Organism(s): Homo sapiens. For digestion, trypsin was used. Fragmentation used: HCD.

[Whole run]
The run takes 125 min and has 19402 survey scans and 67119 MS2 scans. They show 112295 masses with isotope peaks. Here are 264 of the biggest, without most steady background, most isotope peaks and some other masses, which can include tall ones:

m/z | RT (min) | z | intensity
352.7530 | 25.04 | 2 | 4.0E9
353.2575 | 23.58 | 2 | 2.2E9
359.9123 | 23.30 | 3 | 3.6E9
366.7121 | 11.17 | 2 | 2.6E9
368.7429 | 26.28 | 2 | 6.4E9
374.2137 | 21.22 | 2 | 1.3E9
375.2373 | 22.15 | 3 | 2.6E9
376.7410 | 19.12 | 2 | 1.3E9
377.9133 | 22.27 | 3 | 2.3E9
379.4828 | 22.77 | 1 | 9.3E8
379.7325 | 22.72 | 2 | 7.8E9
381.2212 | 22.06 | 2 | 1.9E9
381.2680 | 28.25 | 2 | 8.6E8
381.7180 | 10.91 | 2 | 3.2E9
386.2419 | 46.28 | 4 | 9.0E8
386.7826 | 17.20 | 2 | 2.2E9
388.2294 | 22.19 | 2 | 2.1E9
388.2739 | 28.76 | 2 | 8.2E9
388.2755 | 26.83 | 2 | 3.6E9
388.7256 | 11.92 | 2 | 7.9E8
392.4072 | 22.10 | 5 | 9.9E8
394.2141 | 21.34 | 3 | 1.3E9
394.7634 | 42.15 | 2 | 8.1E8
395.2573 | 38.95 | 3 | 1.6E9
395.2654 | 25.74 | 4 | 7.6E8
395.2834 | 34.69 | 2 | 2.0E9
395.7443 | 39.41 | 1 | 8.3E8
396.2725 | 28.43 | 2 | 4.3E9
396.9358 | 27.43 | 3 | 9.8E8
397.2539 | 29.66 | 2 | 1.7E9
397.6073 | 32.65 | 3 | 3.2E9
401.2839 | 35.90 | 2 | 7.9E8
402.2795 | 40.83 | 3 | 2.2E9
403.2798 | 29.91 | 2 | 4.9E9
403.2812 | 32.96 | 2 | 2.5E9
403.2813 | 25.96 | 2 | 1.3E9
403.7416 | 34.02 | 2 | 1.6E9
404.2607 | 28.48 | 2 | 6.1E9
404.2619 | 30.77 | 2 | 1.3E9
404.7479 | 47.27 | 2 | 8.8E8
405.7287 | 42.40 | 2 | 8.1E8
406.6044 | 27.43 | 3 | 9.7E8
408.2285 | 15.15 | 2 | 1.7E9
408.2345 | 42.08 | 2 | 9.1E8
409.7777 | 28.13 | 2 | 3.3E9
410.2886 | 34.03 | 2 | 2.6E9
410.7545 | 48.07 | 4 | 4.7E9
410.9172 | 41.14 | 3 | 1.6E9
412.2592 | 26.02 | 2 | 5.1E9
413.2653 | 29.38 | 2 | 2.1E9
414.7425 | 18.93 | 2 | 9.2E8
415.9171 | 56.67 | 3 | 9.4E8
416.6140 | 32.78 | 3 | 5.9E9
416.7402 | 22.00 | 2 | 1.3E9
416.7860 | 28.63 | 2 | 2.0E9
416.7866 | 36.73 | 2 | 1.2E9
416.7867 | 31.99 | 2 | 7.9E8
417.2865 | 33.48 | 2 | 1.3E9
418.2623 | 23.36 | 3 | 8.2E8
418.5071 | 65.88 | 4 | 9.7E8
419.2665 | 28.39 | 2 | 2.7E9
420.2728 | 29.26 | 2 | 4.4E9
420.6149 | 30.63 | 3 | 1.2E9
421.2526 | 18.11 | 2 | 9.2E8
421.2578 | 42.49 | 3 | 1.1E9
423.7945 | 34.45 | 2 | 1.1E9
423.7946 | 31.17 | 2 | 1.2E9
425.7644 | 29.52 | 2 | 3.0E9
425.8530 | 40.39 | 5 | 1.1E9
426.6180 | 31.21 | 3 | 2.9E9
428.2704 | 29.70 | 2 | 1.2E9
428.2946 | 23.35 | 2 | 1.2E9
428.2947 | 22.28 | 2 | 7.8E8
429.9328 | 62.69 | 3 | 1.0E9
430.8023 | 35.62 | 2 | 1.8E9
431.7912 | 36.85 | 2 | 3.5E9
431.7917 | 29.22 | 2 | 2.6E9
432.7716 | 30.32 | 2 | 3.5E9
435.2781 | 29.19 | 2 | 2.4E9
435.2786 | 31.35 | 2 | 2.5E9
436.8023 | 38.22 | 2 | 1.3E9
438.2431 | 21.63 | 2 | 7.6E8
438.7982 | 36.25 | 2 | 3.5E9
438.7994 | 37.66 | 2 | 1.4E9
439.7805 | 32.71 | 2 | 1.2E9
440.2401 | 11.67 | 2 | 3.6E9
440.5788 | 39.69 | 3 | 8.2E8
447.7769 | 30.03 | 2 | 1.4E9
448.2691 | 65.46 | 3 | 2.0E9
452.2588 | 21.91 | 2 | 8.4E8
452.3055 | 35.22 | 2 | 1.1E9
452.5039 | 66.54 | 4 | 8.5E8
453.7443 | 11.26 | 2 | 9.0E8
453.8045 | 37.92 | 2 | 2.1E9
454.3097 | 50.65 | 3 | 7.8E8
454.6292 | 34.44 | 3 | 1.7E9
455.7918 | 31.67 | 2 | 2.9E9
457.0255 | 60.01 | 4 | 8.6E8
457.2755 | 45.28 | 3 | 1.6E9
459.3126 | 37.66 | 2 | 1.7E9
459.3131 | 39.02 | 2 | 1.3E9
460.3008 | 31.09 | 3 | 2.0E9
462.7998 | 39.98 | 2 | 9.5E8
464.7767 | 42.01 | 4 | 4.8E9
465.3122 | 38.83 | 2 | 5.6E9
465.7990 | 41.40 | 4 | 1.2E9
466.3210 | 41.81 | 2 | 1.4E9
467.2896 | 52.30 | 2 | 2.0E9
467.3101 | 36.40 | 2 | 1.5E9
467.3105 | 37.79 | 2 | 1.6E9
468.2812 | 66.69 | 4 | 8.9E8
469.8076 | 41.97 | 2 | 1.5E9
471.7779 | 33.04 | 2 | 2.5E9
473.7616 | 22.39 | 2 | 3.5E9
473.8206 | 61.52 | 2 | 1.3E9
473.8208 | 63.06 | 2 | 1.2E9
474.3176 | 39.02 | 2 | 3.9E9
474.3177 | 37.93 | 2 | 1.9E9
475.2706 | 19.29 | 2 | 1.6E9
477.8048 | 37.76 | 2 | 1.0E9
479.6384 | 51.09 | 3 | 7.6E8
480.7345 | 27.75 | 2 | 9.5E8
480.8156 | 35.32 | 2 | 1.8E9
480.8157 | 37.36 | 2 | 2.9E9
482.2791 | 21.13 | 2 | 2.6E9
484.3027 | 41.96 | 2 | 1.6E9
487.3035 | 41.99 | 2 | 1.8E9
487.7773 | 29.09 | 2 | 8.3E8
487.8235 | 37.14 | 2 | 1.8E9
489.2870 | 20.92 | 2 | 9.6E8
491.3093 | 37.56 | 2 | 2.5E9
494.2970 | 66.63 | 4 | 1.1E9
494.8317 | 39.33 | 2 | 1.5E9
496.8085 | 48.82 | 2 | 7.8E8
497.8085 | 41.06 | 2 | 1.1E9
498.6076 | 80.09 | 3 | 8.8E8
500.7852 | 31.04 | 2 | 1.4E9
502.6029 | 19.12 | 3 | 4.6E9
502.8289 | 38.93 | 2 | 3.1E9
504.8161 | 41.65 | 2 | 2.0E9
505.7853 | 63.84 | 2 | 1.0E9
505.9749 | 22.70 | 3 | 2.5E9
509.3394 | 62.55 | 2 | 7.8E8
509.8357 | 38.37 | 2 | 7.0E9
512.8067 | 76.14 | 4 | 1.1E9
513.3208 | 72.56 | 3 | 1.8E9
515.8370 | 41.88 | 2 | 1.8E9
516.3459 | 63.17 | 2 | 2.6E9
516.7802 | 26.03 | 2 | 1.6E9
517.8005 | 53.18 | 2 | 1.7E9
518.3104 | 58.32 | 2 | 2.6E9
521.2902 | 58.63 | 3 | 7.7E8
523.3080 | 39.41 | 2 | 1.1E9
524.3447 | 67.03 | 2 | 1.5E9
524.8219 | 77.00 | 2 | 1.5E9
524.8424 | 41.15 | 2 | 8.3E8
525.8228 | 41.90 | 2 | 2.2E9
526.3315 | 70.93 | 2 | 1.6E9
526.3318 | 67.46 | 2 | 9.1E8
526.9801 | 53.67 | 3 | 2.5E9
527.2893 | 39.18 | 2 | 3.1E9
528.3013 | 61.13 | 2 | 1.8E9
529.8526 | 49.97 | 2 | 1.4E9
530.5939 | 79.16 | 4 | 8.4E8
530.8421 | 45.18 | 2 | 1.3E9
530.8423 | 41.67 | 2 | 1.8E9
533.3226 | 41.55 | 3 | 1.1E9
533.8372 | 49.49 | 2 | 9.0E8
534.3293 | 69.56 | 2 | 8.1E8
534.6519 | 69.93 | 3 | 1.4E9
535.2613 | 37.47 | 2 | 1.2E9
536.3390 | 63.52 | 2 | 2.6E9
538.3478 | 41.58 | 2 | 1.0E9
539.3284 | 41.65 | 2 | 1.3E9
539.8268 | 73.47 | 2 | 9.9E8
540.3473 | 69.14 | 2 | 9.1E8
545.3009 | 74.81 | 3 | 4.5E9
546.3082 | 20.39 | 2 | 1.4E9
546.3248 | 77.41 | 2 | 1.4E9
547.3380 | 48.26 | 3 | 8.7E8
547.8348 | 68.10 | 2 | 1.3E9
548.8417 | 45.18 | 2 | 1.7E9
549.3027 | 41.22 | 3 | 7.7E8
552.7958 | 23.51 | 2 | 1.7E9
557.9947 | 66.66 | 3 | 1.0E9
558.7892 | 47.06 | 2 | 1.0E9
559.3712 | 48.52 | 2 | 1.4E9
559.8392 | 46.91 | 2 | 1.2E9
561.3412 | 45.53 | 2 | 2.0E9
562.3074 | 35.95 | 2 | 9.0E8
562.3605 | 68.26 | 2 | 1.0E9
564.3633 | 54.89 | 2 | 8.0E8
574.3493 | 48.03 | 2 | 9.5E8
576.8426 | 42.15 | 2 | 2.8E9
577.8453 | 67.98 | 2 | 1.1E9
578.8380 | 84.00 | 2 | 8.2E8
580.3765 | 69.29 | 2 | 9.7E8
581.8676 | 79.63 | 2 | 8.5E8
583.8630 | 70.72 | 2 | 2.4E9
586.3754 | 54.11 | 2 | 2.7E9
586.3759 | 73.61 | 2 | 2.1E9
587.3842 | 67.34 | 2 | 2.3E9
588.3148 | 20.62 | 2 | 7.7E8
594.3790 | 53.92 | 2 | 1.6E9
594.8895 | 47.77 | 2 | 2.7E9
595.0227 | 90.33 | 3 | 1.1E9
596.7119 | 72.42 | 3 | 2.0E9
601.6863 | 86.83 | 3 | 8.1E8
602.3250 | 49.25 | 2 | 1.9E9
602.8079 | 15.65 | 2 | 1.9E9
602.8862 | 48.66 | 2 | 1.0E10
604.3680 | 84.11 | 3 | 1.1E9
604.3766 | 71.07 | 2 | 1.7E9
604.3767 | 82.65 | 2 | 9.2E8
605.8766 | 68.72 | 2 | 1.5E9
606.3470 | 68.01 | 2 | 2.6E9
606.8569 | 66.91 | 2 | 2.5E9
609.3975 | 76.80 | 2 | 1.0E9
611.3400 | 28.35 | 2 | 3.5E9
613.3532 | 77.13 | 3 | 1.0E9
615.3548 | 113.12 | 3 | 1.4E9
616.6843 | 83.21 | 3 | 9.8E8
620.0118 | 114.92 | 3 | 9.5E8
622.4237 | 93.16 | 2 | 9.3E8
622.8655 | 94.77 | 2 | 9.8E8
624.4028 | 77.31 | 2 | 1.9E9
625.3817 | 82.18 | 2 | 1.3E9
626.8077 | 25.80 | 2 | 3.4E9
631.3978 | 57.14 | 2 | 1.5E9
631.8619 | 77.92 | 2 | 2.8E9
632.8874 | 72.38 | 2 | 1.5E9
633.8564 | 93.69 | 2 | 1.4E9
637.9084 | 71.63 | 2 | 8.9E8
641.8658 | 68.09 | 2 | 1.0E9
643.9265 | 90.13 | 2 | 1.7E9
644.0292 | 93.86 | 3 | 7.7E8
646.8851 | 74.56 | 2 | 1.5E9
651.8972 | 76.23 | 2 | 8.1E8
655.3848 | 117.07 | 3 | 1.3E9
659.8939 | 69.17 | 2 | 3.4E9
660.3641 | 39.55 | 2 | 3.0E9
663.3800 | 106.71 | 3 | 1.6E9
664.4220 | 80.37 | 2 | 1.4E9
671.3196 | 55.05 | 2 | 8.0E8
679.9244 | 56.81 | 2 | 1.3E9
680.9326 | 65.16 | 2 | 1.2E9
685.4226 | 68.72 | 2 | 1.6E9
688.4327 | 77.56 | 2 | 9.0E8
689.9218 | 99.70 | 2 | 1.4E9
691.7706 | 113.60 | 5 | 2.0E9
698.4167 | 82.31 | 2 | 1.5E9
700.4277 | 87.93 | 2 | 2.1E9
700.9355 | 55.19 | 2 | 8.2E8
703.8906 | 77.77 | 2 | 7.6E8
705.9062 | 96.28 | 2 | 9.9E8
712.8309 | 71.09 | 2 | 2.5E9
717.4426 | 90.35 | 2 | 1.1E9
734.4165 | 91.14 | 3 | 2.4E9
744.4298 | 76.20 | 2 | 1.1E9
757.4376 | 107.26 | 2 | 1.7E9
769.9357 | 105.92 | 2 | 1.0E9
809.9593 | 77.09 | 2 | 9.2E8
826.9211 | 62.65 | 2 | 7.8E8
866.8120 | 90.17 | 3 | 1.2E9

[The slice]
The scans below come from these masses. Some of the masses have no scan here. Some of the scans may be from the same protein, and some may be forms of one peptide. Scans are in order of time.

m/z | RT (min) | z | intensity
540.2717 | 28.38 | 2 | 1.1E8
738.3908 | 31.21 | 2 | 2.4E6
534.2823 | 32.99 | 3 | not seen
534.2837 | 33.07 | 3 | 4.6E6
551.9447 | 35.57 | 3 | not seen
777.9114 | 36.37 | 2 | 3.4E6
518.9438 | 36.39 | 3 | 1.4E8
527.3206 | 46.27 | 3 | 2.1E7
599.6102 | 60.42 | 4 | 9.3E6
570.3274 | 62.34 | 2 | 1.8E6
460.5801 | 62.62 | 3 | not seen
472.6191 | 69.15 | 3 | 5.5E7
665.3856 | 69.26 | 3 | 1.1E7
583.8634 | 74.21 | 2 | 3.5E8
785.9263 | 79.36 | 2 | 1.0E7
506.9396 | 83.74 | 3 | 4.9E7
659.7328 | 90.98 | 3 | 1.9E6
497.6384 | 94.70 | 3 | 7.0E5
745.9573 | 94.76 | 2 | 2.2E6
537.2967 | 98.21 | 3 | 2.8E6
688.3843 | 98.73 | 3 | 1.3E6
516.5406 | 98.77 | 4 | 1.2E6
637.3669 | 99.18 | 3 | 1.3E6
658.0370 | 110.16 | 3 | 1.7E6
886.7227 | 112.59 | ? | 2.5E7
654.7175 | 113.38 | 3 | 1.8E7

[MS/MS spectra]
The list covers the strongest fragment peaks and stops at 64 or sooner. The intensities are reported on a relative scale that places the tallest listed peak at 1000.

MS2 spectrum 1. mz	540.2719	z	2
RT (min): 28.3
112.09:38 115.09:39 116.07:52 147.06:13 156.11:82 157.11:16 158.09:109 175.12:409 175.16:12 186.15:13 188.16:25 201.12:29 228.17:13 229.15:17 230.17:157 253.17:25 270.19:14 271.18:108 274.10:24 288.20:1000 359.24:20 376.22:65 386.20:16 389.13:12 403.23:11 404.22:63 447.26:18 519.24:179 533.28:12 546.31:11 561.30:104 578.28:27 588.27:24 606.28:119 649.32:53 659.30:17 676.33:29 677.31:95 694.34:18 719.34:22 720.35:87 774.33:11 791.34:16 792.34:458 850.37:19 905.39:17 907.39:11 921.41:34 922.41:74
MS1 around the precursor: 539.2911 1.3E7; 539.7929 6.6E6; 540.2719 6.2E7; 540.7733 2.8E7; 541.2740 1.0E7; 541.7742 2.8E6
Peptide matches:
* [+229.1629]-C[+71.0371]DSADLR | 90%
Fragment annotation: 288.20 (y2), 792.34 (b5), 175.12 (y1), 519.24 (b2), 230.17 (whole tag), 606.28 (b3), 158.09 (y1-NH3), 271.18 (y2-NH3), 561.30 (y5), 677.31 (b4), 376.22 (a1), 404.22 (b1), 649.32 (a4), 112.09 (imm(R-NH3)), 676.33 (y6), 578.28 (a3), 588.27 (b3-H2O), 274.10 (internal DSA), 659.30 (b4-H2O), 386.20 (y3-NH3), 157.11 (y1-H2O), 270.19 (y2-H2O), 389.13 (internal DSAD), 774.33 (b5-H2O), 403.23 (y3)

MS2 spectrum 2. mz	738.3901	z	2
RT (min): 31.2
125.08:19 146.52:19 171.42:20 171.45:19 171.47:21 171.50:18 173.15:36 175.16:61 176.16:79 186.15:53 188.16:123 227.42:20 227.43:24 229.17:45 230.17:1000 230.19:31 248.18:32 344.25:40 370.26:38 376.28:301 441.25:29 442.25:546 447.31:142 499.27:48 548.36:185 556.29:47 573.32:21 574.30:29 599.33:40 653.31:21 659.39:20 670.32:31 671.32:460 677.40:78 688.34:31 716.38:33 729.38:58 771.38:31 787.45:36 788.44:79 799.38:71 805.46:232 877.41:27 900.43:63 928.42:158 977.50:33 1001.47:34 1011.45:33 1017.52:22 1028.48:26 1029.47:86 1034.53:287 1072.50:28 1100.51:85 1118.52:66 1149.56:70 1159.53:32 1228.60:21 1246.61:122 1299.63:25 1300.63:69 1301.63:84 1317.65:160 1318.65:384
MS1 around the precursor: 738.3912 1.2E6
Peptide matches:
* (tmt)-PDGGDQETAK(tmt) | 99%
Fragment annotation: 230.17 (whole tag), 442.25 (b2), 671.32 (b5), 376.28 (y1), 1034.53 (y8), 805.46 (y5), 548.36 (y3), 928.42 (b7), 447.31 (y2), 1029.47 (b8), 1100.51 (b9), 788.44 (y5-NH3), 677.40 (y4), 799.38 (b6), 1149.56 (y9), 900.43 (a7), 729.38 (precursor-H2O^2), 499.27 (b3), 556.29 (b4), 787.45 (y5-H2O), 1001.47 (a8), 977.50 (y7), 1011.45 (b8-H2O), 771.38 (a6), 1072.50 (a9), 653.31 (b5-H2O), 659.39 (y4-H2O)

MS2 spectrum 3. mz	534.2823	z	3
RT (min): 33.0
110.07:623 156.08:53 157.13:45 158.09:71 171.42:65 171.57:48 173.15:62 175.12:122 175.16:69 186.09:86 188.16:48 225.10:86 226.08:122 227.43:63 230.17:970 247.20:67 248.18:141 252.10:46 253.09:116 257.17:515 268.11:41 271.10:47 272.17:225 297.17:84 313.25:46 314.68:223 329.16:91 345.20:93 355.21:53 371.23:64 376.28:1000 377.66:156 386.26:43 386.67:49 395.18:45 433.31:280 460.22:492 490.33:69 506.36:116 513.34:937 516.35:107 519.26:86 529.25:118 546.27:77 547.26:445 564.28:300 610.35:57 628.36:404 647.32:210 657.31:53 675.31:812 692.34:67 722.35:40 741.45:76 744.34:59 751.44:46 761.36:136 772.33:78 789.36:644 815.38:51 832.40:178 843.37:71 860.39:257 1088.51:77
Peptide matches:
* (tmt)-DDSQNAIDHK(tmt) | 99%
Fragment annotation: 376.28 (y1), 230.17 (whole tag), 513.34 (y2), 675.31 (b4), 789.36 (b5), 110.07 (imm(H)), 257.17 (y2^2), 460.22 (b2), 547.26 (b3), 628.36 (y3), 860.39 (b6), 314.68 (y3^2), 647.32 (a4), 832.40 (a6), 761.36 (a5), 529.25 (b3-H2O), 253.09 (internal DH), 345.20 (b1), 186.09 (internal NA), 519.26 (a3), 225.10 (internal DH-CO), 772.33 (b5-NH3), 1088.51 (b8), 741.45 (y4), 843.37 (b6-NH3), 158.09 (internal NA-CO), 371.23 (y4^2), 610.35 (y3-H2O), 657.31 (b4-H2O)

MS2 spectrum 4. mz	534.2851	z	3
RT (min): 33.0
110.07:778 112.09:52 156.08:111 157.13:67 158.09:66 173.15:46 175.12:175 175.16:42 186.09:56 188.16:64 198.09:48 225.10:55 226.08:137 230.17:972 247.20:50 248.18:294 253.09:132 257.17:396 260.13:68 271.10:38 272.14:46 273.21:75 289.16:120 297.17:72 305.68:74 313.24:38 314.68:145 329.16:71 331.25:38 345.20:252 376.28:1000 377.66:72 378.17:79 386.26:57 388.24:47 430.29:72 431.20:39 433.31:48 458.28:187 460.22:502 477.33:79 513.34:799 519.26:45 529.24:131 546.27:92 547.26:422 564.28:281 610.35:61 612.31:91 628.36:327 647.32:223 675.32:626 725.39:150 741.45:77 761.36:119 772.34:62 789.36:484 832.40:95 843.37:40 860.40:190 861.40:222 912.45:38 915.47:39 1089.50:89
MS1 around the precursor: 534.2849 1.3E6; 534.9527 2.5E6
Same precursor as scan 3 and at about the same time. Shared peaks include that scan's b5, b6, y1, y2, y2^2, y3, y3^2 and y4.
Peptide matches:
* (tmt)-DDSQNAIDHK(tmt) | 99%
Fragment annotation: 376.28 (y1), 230.17 (whole tag), 513.34 (y2), 110.07 (imm(H)), 675.32 (b4), 460.22 (b2), 789.36 (b5), 547.26 (b3), 257.17 (y2^2), 628.36 (y3), 345.20 (b1), 647.32 (a4), 860.40 (b6), 314.68 (y3^2), 253.09 (internal DH), 529.24 (b3-H2O), 761.36 (a5), 832.40 (a6), 741.45 (y4), 305.68 (y3-H2O^2), 158.09 (internal NA-CO), 772.34 (b5-NH3), 610.35 (y3-H2O), 186.09 (internal NA), 225.10 (internal DH-CO), 519.26 (a3), 843.37 (b6-NH3)

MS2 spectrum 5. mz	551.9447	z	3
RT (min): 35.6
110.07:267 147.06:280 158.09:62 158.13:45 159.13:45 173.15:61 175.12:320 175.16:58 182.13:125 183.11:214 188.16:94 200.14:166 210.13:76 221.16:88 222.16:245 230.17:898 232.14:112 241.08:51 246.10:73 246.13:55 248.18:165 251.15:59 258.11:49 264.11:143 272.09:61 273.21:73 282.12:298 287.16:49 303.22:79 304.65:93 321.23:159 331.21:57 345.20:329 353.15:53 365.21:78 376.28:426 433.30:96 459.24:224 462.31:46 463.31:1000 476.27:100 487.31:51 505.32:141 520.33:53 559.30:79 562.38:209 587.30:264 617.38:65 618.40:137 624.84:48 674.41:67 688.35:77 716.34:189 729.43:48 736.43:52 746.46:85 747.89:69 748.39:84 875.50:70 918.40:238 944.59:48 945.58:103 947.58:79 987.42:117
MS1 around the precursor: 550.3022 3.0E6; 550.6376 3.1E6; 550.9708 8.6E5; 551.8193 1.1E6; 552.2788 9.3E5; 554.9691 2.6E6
Peptide matches:
* [+229.1629]-N[+0.9840]NQESDC[+71.0371]VSK[+229.1629] | 90%
Fragment annotation: 463.31 (y2), 230.17 (whole tag), 376.28 (y1), 345.20 (b1), 587.30 (b3), 918.40 (b6), 459.24 (b2), 562.38 (y3), 716.34 (b4), 559.30 (a3), 688.35 (a4), 736.43 (y4)

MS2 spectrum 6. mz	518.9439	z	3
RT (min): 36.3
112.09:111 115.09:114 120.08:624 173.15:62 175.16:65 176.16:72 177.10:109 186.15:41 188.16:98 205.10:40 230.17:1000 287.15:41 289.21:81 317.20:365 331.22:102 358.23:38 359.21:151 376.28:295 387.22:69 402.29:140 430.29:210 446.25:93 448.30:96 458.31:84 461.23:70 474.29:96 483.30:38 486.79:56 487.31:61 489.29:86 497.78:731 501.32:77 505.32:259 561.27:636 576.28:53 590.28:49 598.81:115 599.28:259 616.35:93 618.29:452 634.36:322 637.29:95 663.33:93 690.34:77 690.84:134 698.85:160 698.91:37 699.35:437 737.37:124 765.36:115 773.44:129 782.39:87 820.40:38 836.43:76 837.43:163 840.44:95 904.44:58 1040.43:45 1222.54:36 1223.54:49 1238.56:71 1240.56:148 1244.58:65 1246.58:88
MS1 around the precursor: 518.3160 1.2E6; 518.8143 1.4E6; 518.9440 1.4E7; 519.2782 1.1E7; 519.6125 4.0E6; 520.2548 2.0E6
Peptide matches:
* (tmt)-ESDGFREEK(tmt) | 99%
Fragment annotation: 230.17 (whole tag), 497.78 (y6^2), 561.27 (b3), 120.08 (imm(F)), 618.29 (b4), 634.36 (y3), 376.28 (y1), 505.32 (y2), 359.21 (b1), 773.44 (y4-NH3), 737.37 (a5), 765.36 (b5), 598.81 (y8^2), 112.09 (imm(R-NH3)), 177.10 (internal GF-CO), 331.22 (a1), 446.25 (b2), 616.35 (y3-H2O), 461.23 (b6^2), 387.22 (y4-NH3^2), 487.31 (y2-H2O), 904.44 (b6-NH3), 590.28 (b8^2), 205.10 (internal GF)

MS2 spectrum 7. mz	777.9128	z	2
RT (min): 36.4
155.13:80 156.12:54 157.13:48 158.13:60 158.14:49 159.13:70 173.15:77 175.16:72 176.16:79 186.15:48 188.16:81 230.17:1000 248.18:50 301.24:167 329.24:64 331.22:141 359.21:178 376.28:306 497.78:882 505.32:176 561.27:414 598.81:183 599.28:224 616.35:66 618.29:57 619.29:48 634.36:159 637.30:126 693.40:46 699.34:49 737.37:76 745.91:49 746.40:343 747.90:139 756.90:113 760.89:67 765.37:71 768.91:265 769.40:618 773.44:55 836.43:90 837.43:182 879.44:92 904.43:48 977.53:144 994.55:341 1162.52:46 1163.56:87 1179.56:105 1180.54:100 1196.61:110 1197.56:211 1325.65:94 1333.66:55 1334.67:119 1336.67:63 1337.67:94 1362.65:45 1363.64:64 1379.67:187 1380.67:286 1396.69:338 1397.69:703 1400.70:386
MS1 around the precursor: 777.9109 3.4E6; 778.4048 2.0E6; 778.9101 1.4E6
The same neutral mass as scan 6, at another charge and at about the same time. Recurring here: that scan's b3, b4, b5, y1, y2, y3, y6^2 and y8^2.
Peptide matches:
* (tmt)-ESDGFREEK(tmt) | 99%
Fragment annotation: 230.17 (whole tag), 497.78 (y6^2), 769.40 (precursor-NH3^2), 561.27 (b3), 994.55 (y6), 376.28 (y1), 768.91 (precursor-H2O^2), 598.81 (y8^2), 359.21 (b1), 505.32 (y2), 634.36 (y3), 977.53 (y6-NH3), 331.22 (a1), 1196.61 (y8), 1179.56 (b8), 737.37 (a5), 765.37 (b5), 616.35 (y3-H2O), 618.29 (b4), 773.44 (y4-NH3), 904.43 (b6-NH3), 1162.52 (b8-NH3)

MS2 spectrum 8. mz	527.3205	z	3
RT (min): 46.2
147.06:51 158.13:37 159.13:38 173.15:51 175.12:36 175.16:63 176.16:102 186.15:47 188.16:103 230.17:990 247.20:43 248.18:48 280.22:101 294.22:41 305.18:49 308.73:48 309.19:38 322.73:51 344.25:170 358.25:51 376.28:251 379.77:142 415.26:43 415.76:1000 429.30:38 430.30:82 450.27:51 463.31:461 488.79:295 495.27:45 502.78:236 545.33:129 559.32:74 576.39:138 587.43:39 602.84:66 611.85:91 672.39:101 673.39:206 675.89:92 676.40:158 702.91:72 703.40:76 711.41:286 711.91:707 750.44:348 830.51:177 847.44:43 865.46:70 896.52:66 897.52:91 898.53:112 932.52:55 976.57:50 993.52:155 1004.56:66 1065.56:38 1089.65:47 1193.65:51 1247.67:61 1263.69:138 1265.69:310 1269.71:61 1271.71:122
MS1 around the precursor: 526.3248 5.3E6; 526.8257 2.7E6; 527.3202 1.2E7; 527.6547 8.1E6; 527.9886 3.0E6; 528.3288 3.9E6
Peptide matches:
* [+229.1629]-K[+229.1629]GADC[+71.0371]LSK[+229.1629] | 90%
Fragment annotation: 415.76 (b4^2), 230.17 (whole tag), 463.31 (y2), 750.44 (y4), 376.28 (y1), 502.78 (b5^2), 830.51 (b4), 993.52 (y7), 576.39 (y3), 559.32 (b6^2), 865.46 (y5), 602.84 (b7^2), 1004.56 (b5), 322.73 (b2^2), 358.25 (b3^2), 976.57 (a5), 294.22 (b1^2), 587.43 (b1)

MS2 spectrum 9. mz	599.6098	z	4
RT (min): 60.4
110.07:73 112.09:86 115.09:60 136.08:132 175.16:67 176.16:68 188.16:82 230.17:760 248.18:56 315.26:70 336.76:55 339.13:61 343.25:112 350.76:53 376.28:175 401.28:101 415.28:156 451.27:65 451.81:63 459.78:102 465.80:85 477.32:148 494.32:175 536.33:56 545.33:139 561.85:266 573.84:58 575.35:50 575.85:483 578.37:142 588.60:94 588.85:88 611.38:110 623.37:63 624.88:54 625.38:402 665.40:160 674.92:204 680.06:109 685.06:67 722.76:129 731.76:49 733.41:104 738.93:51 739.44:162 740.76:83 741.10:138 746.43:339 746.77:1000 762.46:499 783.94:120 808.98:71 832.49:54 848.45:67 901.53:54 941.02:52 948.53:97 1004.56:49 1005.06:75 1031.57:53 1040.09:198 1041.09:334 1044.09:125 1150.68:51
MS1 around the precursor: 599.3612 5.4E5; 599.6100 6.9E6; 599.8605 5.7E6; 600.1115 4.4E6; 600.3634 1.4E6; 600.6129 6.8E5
Peptide matches:
* (tmt)-LK(tmt)ETGYVVERPSTTK(tmt) | 99%
Fragment annotation: 230.17 (whole tag), 762.46 (y5), 575.85 (b6^2), 625.38 (b7^2), 674.92 (b8^2), 376.28 (y1), 494.32 (b5^2), 739.44 (b9^2), 665.40 (y4), 415.28 (b3^2), 477.32 (y2), 578.37 (y3), 545.33 (b10^3), 136.08 (imm(Y)), 783.94 (y12^2), 343.25 (b1), 733.41 (y11^2), 459.78 (y6^2), 112.09 (imm(R-NH3)), 465.80 (b4^2), 808.98 (b10-NH3^2), 315.26 (a1), 685.06 (y14^3), 848.45 (y13^2), 451.27 (y6-NH3^2), 623.37 (y9^2), 573.84 (y8^2), 901.53 (y6-NH3), 350.76 (b2^2), 1150.68 (b6)

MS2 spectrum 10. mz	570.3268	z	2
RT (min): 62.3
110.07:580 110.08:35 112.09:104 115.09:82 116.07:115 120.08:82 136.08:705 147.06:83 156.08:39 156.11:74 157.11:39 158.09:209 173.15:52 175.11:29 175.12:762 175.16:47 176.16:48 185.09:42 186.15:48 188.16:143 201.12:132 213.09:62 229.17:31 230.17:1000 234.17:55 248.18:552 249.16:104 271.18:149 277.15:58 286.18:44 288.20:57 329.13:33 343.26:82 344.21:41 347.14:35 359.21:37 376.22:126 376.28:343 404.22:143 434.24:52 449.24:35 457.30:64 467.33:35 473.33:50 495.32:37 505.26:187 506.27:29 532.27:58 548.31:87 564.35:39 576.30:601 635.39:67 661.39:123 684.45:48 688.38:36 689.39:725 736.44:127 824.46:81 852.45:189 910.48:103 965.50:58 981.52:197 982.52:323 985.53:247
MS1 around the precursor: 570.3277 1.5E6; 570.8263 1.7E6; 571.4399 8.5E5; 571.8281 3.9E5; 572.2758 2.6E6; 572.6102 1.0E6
Peptide matches:
* [+229.1629]-C[+71.0371]TALYLR | 85%
Fragment annotation: 230.17 (whole tag), 175.12 (y1), 689.39 (b4), 136.08 (imm(Y)), 576.30 (b3), 158.09 (y1-NH3), 852.45 (b5), 505.26 (b2), 271.18 (y2-NH3), 404.22 (b1), 736.44 (y6), 376.22 (a1), 661.39 (a4), 249.16 (internal LY-CO), 112.09 (imm(R-NH3)), 548.31 (a3), 824.46 (a5), 635.39 (y5), 277.15 (internal LY), 288.20 (y2), 434.24 (y3-NH3), 286.18 (internal TAL), 157.11 (y1-H2O), 564.35 (y4), 449.24 (internal TALY)

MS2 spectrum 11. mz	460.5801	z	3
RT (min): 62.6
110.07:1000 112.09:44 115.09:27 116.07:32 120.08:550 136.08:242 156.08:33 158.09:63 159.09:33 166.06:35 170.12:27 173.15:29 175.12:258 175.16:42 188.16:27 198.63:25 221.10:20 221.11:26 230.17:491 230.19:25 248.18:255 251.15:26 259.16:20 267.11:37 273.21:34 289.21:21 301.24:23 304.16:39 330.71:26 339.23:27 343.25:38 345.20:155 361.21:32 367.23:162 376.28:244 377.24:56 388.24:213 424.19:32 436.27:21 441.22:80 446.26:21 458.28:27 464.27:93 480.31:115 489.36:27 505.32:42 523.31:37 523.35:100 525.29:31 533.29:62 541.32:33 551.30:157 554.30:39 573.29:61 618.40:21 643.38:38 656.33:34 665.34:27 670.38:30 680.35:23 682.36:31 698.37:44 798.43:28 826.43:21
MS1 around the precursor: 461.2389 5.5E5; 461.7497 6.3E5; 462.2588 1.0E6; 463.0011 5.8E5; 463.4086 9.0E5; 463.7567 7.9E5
Peptide matches:
* (tmt)-FSSFQIHER | 99%
Fragment annotation: 110.07 (imm(H)), 120.08 (imm(F)), 230.17 (whole tag), 175.12 (y1), 551.30 (b3), 464.27 (b2), 441.22 (y3), 158.09 (y1-NH3), 533.29 (b3-H2O), 377.24 (b1), 112.09 (imm(R-NH3)), 698.37 (b4), 304.16 (y2), 554.30 (y4), 523.31 (a3), 267.11 (internal HE), 424.19 (y3-NH3), 682.36 (y5), 670.38 (a4), 798.43 (a5), 665.34 (y5-NH3), 221.11 (y3^2), 251.15 (internal IH), 826.43 (b5), 446.26 (b2-H2O), 436.27 (a2)

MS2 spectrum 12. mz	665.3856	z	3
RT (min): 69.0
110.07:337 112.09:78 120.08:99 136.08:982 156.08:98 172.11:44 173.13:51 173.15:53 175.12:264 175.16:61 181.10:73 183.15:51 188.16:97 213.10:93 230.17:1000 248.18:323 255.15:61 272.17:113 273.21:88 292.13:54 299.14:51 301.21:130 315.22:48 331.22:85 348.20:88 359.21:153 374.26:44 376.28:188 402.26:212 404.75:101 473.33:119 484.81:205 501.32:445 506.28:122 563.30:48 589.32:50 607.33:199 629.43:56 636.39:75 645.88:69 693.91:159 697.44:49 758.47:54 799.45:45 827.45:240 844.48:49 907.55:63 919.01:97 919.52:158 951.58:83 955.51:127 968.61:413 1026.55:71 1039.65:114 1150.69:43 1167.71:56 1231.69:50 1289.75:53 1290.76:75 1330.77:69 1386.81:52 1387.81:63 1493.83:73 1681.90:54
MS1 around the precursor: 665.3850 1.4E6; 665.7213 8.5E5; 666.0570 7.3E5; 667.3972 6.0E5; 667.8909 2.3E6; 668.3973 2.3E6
Peptide matches:
* (tmt)-ATVYYQAPLEK(tmt)PR | 99%
Fragment annotation: 230.17 (whole tag), 136.08 (imm(Y)), 501.32 (b3), 968.61 (y6), 175.12 (y1), 827.45 (b5), 402.26 (b2), 484.81 (y6^2), 301.21 (b1), 955.51 (b6), 473.33 (a3), 1039.65 (y7), 272.17 (y2), 273.21 (a1), 951.58 (y6-NH3), 112.09 (imm(R-NH3)), 1493.83 (y10), 1026.55 (b7), 1330.77 (y9), 255.15 (y2-NH3), 629.43 (y3), 1167.71 (y8), 758.47 (y4), 292.13 (internal YQ), 697.44 (internal PLEK(tmt)), 315.22 (y3^2), 799.45 (a5), 374.26 (a2), 1150.69 (y8-NH3)

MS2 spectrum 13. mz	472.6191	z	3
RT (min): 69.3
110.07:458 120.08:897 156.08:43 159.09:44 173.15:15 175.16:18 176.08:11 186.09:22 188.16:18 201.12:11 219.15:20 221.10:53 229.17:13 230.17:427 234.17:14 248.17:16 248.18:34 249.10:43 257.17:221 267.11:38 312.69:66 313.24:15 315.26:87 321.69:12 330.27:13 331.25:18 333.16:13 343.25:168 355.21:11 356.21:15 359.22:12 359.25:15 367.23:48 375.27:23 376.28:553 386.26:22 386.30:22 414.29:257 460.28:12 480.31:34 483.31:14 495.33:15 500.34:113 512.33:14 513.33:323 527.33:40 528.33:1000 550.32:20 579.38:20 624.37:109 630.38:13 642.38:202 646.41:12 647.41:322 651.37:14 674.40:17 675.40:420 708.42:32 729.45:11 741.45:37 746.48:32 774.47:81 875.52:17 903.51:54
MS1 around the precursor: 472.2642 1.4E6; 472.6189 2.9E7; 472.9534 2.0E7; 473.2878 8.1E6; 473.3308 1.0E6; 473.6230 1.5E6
Peptide matches:
* (tmt)-IANFVEHK(tmt) | 99%
Fragment annotation: 528.33 (b3), 120.08 (imm(F)), 376.28 (y1), 110.07 (imm(H)), 230.17 (whole tag), 675.40 (b4), 513.33 (y2), 647.41 (a4), 414.29 (b2), 257.17 (y2^2), 642.38 (y3), 343.25 (b1), 500.34 (a3), 624.37 (y3-H2O), 315.26 (a1), 774.47 (b5), 312.69 (y3-H2O^2), 903.51 (b6), 249.10 (internal EH-H2O), 267.11 (internal EH), 741.45 (y4), 708.42 (precursor^2), 746.48 (a5), 186.09 (internal AN), 386.30 (a2), 875.52 (a6), 359.25 (y1-NH3), 495.33 (y2-H2O), 333.16 (internal ANF), 321.69 (y3^2)

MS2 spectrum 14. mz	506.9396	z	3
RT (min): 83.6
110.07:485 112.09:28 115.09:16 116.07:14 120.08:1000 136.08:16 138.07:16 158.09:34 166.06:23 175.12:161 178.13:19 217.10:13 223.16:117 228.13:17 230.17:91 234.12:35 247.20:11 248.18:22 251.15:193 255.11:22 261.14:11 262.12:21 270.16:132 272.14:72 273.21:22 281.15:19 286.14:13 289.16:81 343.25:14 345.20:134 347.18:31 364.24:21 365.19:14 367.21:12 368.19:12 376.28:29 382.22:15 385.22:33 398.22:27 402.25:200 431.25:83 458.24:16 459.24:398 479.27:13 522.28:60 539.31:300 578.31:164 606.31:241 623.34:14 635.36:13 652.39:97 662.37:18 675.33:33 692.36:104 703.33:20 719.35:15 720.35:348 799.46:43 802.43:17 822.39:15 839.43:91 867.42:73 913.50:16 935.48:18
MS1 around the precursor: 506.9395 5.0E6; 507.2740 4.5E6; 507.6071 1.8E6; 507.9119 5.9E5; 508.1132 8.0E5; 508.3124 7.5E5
Peptide matches:
* (tmt)-DNFNFLHLNR | 99%
Fragment annotation: 120.08 (imm(F)), 110.07 (imm(H)), 459.24 (b2), 720.35 (b4), 539.31 (y4), 606.31 (b3), 402.25 (y3), 251.15 (internal LH), 578.31 (a3), 175.12 (y1), 345.20 (b1), 270.16 (y4^2), 223.16 (internal LH-CO), 692.36 (a4), 652.39 (y5), 839.43 (a5), 230.17 (whole tag), 431.25 (a2), 289.16 (y2), 867.42 (b5), 272.14 (y2-NH3), 522.28 (y4-NH3), 799.46 (y6), 234.12 (internal NF-CO), 158.09 (y1-NH3), 385.22 (y3-NH3), 112.09 (imm(R-NH3)), 398.22 (internal FLH), 364.24 (internal LHL), 262.12 (internal NF), 703.33 (b4-NH3), 228.13 (internal LN), 913.50 (y7), 365.19 (internal HLN), 635.36 (y5-NH3)

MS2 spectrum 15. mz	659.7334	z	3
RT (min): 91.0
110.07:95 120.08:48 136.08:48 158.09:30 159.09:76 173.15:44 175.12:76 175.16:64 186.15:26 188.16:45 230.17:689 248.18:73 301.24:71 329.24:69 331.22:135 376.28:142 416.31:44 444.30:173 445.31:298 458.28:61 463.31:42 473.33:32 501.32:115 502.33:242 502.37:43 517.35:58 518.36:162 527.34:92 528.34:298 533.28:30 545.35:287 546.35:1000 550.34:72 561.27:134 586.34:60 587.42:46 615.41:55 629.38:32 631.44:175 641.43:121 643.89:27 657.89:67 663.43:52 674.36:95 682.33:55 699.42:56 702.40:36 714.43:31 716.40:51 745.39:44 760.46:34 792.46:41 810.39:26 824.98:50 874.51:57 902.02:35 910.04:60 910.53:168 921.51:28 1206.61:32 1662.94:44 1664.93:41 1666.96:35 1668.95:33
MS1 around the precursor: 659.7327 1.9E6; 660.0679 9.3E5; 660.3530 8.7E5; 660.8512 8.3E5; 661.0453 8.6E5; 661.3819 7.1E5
Peptide matches:
* (tmt)-VEQLK(tmt)EELSSK(tmt) | 99%
Fragment annotation: 230.17 (whole tag), 376.28 (y1), 550.34 (y3), 301.24 (a1), 329.24 (b1), 657.89 (b7^2), 458.28 (b2), 586.34 (b3), 699.42 (b4), 663.43 (y4), 824.98 (y10^2), 463.31 (y2), 792.46 (y5), 760.46 (y9^2), 714.43 (b8^2), 921.51 (y6)

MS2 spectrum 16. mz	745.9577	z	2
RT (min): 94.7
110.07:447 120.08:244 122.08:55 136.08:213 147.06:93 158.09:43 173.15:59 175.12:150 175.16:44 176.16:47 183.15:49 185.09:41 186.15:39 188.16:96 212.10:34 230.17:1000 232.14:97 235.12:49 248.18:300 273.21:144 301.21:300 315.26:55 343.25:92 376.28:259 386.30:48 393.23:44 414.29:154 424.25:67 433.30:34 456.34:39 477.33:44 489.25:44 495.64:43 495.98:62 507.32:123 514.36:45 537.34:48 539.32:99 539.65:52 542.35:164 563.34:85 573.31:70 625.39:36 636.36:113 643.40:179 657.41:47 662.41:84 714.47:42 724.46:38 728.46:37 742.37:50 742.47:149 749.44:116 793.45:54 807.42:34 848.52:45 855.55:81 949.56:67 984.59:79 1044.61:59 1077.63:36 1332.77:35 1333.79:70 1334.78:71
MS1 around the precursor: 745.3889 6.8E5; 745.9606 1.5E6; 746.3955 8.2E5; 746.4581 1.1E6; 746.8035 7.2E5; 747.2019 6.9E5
Peptide matches:
* (tmt)-ALQTVIEMK(tmt) | 99%
Fragment annotation: 230.17 (whole tag), 301.21 (b1), 376.28 (y1), 643.40 (b4), 542.35 (b3), 414.29 (b2), 742.47 (b5), 273.21 (a1), 507.32 (y2), 749.44 (y4), 636.36 (y3), 855.55 (b6), 984.59 (b7), 949.56 (y6), 386.30 (a2), 848.52 (y5), 514.36 (a3), 714.47 (a5), 724.46 (b5-H2O), 1077.63 (y7), 625.39 (b4-H2O)

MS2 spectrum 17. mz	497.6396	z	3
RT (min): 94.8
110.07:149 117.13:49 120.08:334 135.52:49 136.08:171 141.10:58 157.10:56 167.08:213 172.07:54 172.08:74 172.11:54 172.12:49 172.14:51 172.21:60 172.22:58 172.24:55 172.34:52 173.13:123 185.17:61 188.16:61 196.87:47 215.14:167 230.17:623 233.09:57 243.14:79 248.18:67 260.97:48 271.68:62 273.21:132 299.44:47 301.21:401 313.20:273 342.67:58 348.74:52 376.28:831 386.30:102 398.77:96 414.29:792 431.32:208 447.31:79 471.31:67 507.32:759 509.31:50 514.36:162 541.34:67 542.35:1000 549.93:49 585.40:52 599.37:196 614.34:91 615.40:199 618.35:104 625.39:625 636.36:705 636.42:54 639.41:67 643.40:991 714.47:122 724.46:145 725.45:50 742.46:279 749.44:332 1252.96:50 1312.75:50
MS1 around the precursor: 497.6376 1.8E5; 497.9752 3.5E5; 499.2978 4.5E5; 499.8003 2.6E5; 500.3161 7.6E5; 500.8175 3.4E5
The same neutral mass as scan 16, at another charge and at about the same time. The peaks in common include that scan's b2, b3, b4, b5, y1, y2, y3 and y4.
Peptide matches:
* (tmt)-ALQTVIEMK(tmt) | 99%
Fragment annotation: 542.35 (b3), 643.40 (b4), 376.28 (y1), 414.29 (b2), 507.32 (y2), 636.36 (y3), 625.39 (b4-H2O), 230.17 (whole tag), 301.21 (b1), 749.44 (y4), 742.46 (b5), 615.40 (a4), 215.14 (internal IE-CO), 514.36 (a3), 724.46 (b5-H2O), 273.21 (a1), 714.47 (a5), 618.35 (y3-H2O), 386.30 (a2), 243.14 (internal IE)

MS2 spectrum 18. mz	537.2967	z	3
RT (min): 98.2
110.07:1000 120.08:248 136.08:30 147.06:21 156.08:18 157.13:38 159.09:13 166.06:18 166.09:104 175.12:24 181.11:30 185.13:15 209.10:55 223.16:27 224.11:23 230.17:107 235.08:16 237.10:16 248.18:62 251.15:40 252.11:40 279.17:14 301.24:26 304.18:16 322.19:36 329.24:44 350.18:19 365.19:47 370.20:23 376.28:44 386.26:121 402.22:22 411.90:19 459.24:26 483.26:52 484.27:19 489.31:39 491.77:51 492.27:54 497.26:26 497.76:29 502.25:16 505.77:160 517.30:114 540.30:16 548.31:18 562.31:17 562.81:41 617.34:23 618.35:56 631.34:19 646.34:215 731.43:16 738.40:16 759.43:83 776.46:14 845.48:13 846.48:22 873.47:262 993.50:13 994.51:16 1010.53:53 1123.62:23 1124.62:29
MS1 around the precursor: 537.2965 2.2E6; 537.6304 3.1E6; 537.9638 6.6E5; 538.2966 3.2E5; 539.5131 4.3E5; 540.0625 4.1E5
Peptide matches:
* (tmt)-VGMEINHLHALF | 99%
Fragment annotation: 110.07 (imm(H)), 873.47 (b6), 120.08 (imm(F)), 646.34 (b4), 505.77 (b7^2), 386.26 (b2), 517.30 (b3), 230.17 (whole tag), 166.09 (y1), 759.43 (b5), 618.35 (a4), 209.10 (internal HA), 1010.53 (b7), 365.19 (internal INH), 329.24 (b1), 251.15 (internal HL), 252.11 (internal NH), 489.31 (a3), 157.13 (internal AL-CO), 322.19 (internal LHA), 181.11 (internal HA-CO), 497.76 (b7-NH3^2 M+1), 1124.62 (b8 M+1), 223.16 (internal HL-CO), 497.26 (b7-NH3^2), 301.24 (a1), 224.11 (internal NH-CO), 1123.62 (b8), 562.31 (b8^2), 502.25 (internal NHLH), 731.43 (a5), 994.51 (b7-NH3 M+1), 185.13 (internal AL), 279.17 (y2), 845.48 (a6), 993.50 (b7-NH3)

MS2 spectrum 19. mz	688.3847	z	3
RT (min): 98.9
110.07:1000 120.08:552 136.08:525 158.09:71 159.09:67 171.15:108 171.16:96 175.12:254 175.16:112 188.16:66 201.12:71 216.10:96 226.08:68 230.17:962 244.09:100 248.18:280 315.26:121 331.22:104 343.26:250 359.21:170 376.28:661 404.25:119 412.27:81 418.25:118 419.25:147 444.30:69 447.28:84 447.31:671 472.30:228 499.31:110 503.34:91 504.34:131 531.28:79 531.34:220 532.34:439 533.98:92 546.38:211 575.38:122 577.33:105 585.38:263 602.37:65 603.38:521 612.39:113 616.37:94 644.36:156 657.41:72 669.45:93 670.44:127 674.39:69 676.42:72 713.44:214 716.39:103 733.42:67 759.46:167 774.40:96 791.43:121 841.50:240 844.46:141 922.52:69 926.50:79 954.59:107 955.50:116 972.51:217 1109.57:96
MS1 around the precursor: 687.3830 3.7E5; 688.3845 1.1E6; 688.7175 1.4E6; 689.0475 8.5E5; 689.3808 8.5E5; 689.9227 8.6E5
Peptide matches:
* (tmt)-EILQQLHQQLVEAER | 99%
Fragment annotation: 110.07 (imm(H)), 230.17 (whole tag), 585.38 (b3), 175.12 (y1), 841.50 (b5), 472.30 (b2), 972.51 (y8), 713.44 (b4), 359.21 (b1), 844.46 (y7), 954.59 (b6), 331.22 (a1), 716.39 (y6), 1109.57 (y9), 158.09 (y1-NH3), 674.39 (b9^2), 444.30 (a2)

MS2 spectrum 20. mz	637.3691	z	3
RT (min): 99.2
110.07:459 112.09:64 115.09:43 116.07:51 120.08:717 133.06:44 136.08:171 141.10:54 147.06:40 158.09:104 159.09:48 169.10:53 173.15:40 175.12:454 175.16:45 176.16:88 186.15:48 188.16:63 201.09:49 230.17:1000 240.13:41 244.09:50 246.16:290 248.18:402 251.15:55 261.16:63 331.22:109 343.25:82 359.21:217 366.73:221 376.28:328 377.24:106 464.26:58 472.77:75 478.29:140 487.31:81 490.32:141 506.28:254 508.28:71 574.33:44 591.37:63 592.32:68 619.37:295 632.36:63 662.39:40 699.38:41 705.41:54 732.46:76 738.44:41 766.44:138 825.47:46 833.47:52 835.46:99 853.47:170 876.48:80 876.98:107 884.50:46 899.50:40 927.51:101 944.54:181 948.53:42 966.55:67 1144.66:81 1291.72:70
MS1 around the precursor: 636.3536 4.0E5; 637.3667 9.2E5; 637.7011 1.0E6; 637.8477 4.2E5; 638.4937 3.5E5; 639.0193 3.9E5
Peptide matches:
* (tmt)-EFLFSLPDK(tmt)EAR | 90%
Fragment annotation: 230.17 (whole tag), 120.08 (imm(F)), 175.12 (y1), 619.37 (b3), 246.16 (y2), 506.28 (b2), 366.73 (y4^2), 359.21 (b1), 944.54 (y6), 853.47 (b5), 478.29 (a2), 766.44 (b4), 331.22 (a1), 158.09 (y1-NH3), 927.51 (y6-NH3), 835.46 (b5-H2O), 487.31 (internal K(tmt)E), 1144.66 (y8), 732.46 (y4), 472.77 (y6^2), 1291.72 (y9), 966.55 (b6), 112.09 (imm(R-NH3)), 261.16 (internal FL), 591.37 (a3), 464.26 (y6-NH3^2), 201.09 (internal EA), 825.47 (a5), 738.44 (a4)

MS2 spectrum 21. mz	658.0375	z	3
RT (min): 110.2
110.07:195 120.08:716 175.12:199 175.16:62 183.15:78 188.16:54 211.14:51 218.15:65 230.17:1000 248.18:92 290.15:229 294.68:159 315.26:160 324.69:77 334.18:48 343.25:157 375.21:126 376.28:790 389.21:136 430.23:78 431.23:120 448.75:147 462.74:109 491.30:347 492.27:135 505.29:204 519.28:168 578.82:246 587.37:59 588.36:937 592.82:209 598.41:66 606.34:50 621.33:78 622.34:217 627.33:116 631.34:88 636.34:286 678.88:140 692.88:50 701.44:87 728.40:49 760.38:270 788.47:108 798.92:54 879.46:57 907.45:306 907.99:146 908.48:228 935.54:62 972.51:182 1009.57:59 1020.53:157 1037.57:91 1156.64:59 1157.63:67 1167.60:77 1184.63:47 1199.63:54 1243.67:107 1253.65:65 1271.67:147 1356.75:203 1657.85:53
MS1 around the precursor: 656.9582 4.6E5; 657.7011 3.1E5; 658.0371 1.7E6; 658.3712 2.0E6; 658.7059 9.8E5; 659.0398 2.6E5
Peptide matches:
* (tmt)-FDREFLFSLPDK(tmt) | 99%
Fragment annotation: 230.17 (whole tag), 588.36 (y3), 376.28 (y1), 120.08 (imm(F)), 491.30 (y2), 907.45 (b5-NH3), 636.34 (b8^2), 760.38 (b4-NH3), 592.82 (b7^2), 519.28 (b6^2), 294.68 (y3^2), 1020.53 (b6-NH3), 1271.67 (b8), 389.21 (b4^2), 492.27 (b2), 627.33 (b8-H2O^2), 462.74 (b5^2), 788.47 (y5), 1243.67 (a8), 1037.57 (b6), 631.34 (b3-NH3), 701.44 (y4), 183.15 (internal LP-CO), 1167.60 (b7-NH3), 324.69 (b3^2), 1157.63 (a7 M+1), 1253.65 (b8-H2O), 935.54 (y6), 1009.57 (a6), 1156.64 (a7), 798.92 (b11^2), 211.14 (internal LP), 692.88 (b9^2), 1184.63 (b7)

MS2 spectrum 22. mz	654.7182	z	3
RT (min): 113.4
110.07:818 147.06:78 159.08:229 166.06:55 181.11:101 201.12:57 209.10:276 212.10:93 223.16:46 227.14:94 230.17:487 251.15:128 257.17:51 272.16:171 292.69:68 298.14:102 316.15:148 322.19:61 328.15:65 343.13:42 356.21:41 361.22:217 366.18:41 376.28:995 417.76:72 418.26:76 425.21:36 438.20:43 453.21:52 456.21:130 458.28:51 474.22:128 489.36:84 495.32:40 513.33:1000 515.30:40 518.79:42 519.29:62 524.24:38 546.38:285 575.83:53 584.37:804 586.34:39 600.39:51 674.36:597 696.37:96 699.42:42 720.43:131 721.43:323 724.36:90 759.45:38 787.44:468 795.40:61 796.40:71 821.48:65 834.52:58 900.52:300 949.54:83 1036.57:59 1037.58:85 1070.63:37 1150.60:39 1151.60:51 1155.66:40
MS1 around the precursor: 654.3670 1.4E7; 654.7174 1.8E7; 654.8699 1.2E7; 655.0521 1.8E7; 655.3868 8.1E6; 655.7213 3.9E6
Peptide matches:
* [+229.1629]-LDTDILLGATC[+71.0371]GLK[+229.1629] | 90%
Fragment annotation: 376.28 (y1), 674.36 (b4), 230.17 (whole tag), 787.44 (b5), 900.52 (b6), 546.38 (y3), 720.43 (y4), 489.36 (y2), 949.54 (y7), 821.48 (y5), 458.28 (b2), 759.45 (a5), 1070.63 (b8)

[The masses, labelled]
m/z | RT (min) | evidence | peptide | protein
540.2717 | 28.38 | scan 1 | [+229.1629]-C[+71.0371]DSADLR | BCLAF1
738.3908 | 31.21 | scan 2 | (tmt)-PDGGDQETAK(tmt) | BCLAF1
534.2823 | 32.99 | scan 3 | (tmt)-DDSQNAIDHK(tmt) | ATAD2
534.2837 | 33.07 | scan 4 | (tmt)-DDSQNAIDHK(tmt) | ATAD2
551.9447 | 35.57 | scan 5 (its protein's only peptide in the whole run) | [+229.1629]-N[+0.9840]NQESDC[+71.0371]VSK[+229.1629] | PGP (rests on one peptide)
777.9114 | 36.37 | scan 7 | (tmt)-ESDGFREEK(tmt) | BCLAF1
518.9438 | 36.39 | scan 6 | (tmt)-ESDGFREEK(tmt) | BCLAF1
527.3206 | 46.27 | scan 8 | [+229.1629]-K[+229.1629]GADC[+71.0371]LSK[+229.1629] | ATAD2 (or a close relative)
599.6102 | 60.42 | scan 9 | (tmt)-LK(tmt)ETGYVVERPSTTK(tmt) | BCLAF1
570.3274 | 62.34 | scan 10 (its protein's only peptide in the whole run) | [+229.1629]-C[+71.0371]TALYLR | PGP (rests on one peptide)
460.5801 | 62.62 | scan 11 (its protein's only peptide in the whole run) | (tmt)-FSSFQIHER | ZNF700 (rests on one peptide)
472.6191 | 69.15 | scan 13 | (tmt)-IANFVEHK(tmt) | SEC23IP
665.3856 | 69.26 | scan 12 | (tmt)-ATVYYQAPLEK(tmt)PR | ATAD2
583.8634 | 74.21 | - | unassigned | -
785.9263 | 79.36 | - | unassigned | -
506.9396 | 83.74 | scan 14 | (tmt)-DNFNFLHLNR | ATAD2
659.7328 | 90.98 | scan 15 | (tmt)-VEQLK(tmt)EELSSK(tmt) | ERC1
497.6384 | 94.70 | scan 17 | (tmt)-ALQTVIEMK(tmt) | ERC1 (or a close relative)
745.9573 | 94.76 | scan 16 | (tmt)-ALQTVIEMK(tmt) | ERC1 (or a close relative)
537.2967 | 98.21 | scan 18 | (tmt)-VGMEINHLHALF | SEC23IP
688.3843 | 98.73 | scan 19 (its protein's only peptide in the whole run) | (tmt)-EILQQLHQQLVEAER | ARMC9 (rests on one peptide)
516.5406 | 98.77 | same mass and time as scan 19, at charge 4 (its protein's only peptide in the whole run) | (tmt)-EILQQLHQQLVEAER | ARMC9 (rests on one peptide)
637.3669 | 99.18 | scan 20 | (tmt)-EFLFSLPDK(tmt)EAR | ATAD2
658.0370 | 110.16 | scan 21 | (tmt)-FDREFLFSLPDK(tmt) | ATAD2
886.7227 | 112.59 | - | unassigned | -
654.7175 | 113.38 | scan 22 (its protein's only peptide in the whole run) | [+229.1629]-LDTDILLGATC[+71.0371]GLK[+229.1629] | PGP (rests on one peptide)

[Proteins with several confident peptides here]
- Scans 1, 2, 6, 7 and 9: 4 peptides of Bcl-2-associated transcription factor 1 (BCLAF1, Q9NYF8). These scans cover residues 323-332, 449-457, 461-475 and 688-694 of its 920 residues.
- Scans 3, 4, 8, 12, 14, 20 and 21: 6 peptides of ATPase family AAA domain-containing protein 2 (ATAD2, Q6PL18). These scans cover residues 301-313, 497-504, 590-604, 773-782 and 1188-1197 of its 1390 residues. 1 of the peptides could also come from a close relative.
- Scans 5, 10 and 22: 3 peptides of Glycerol-3-phosphate phosphatase (PGP, A6NDG6). These scans cover residues 104-110, 262-275 and 291-300 of its 321 residues.
- Scans 13 and 18: 2 peptides of SEC23-interacting protein (SEC23IP, Q9Y6Y8). These scans cover residues 555-566 and 696-703 of its 1000 residues.
- Scans 15, 16 and 17: 2 peptides of ELKS/Rab6-interacting/CAST family member 1 (ERC1, Q8IUD2). These scans cover residues 379-387 and 440-450 of its 1116 residues. 1 of the peptides could also come from a close relative.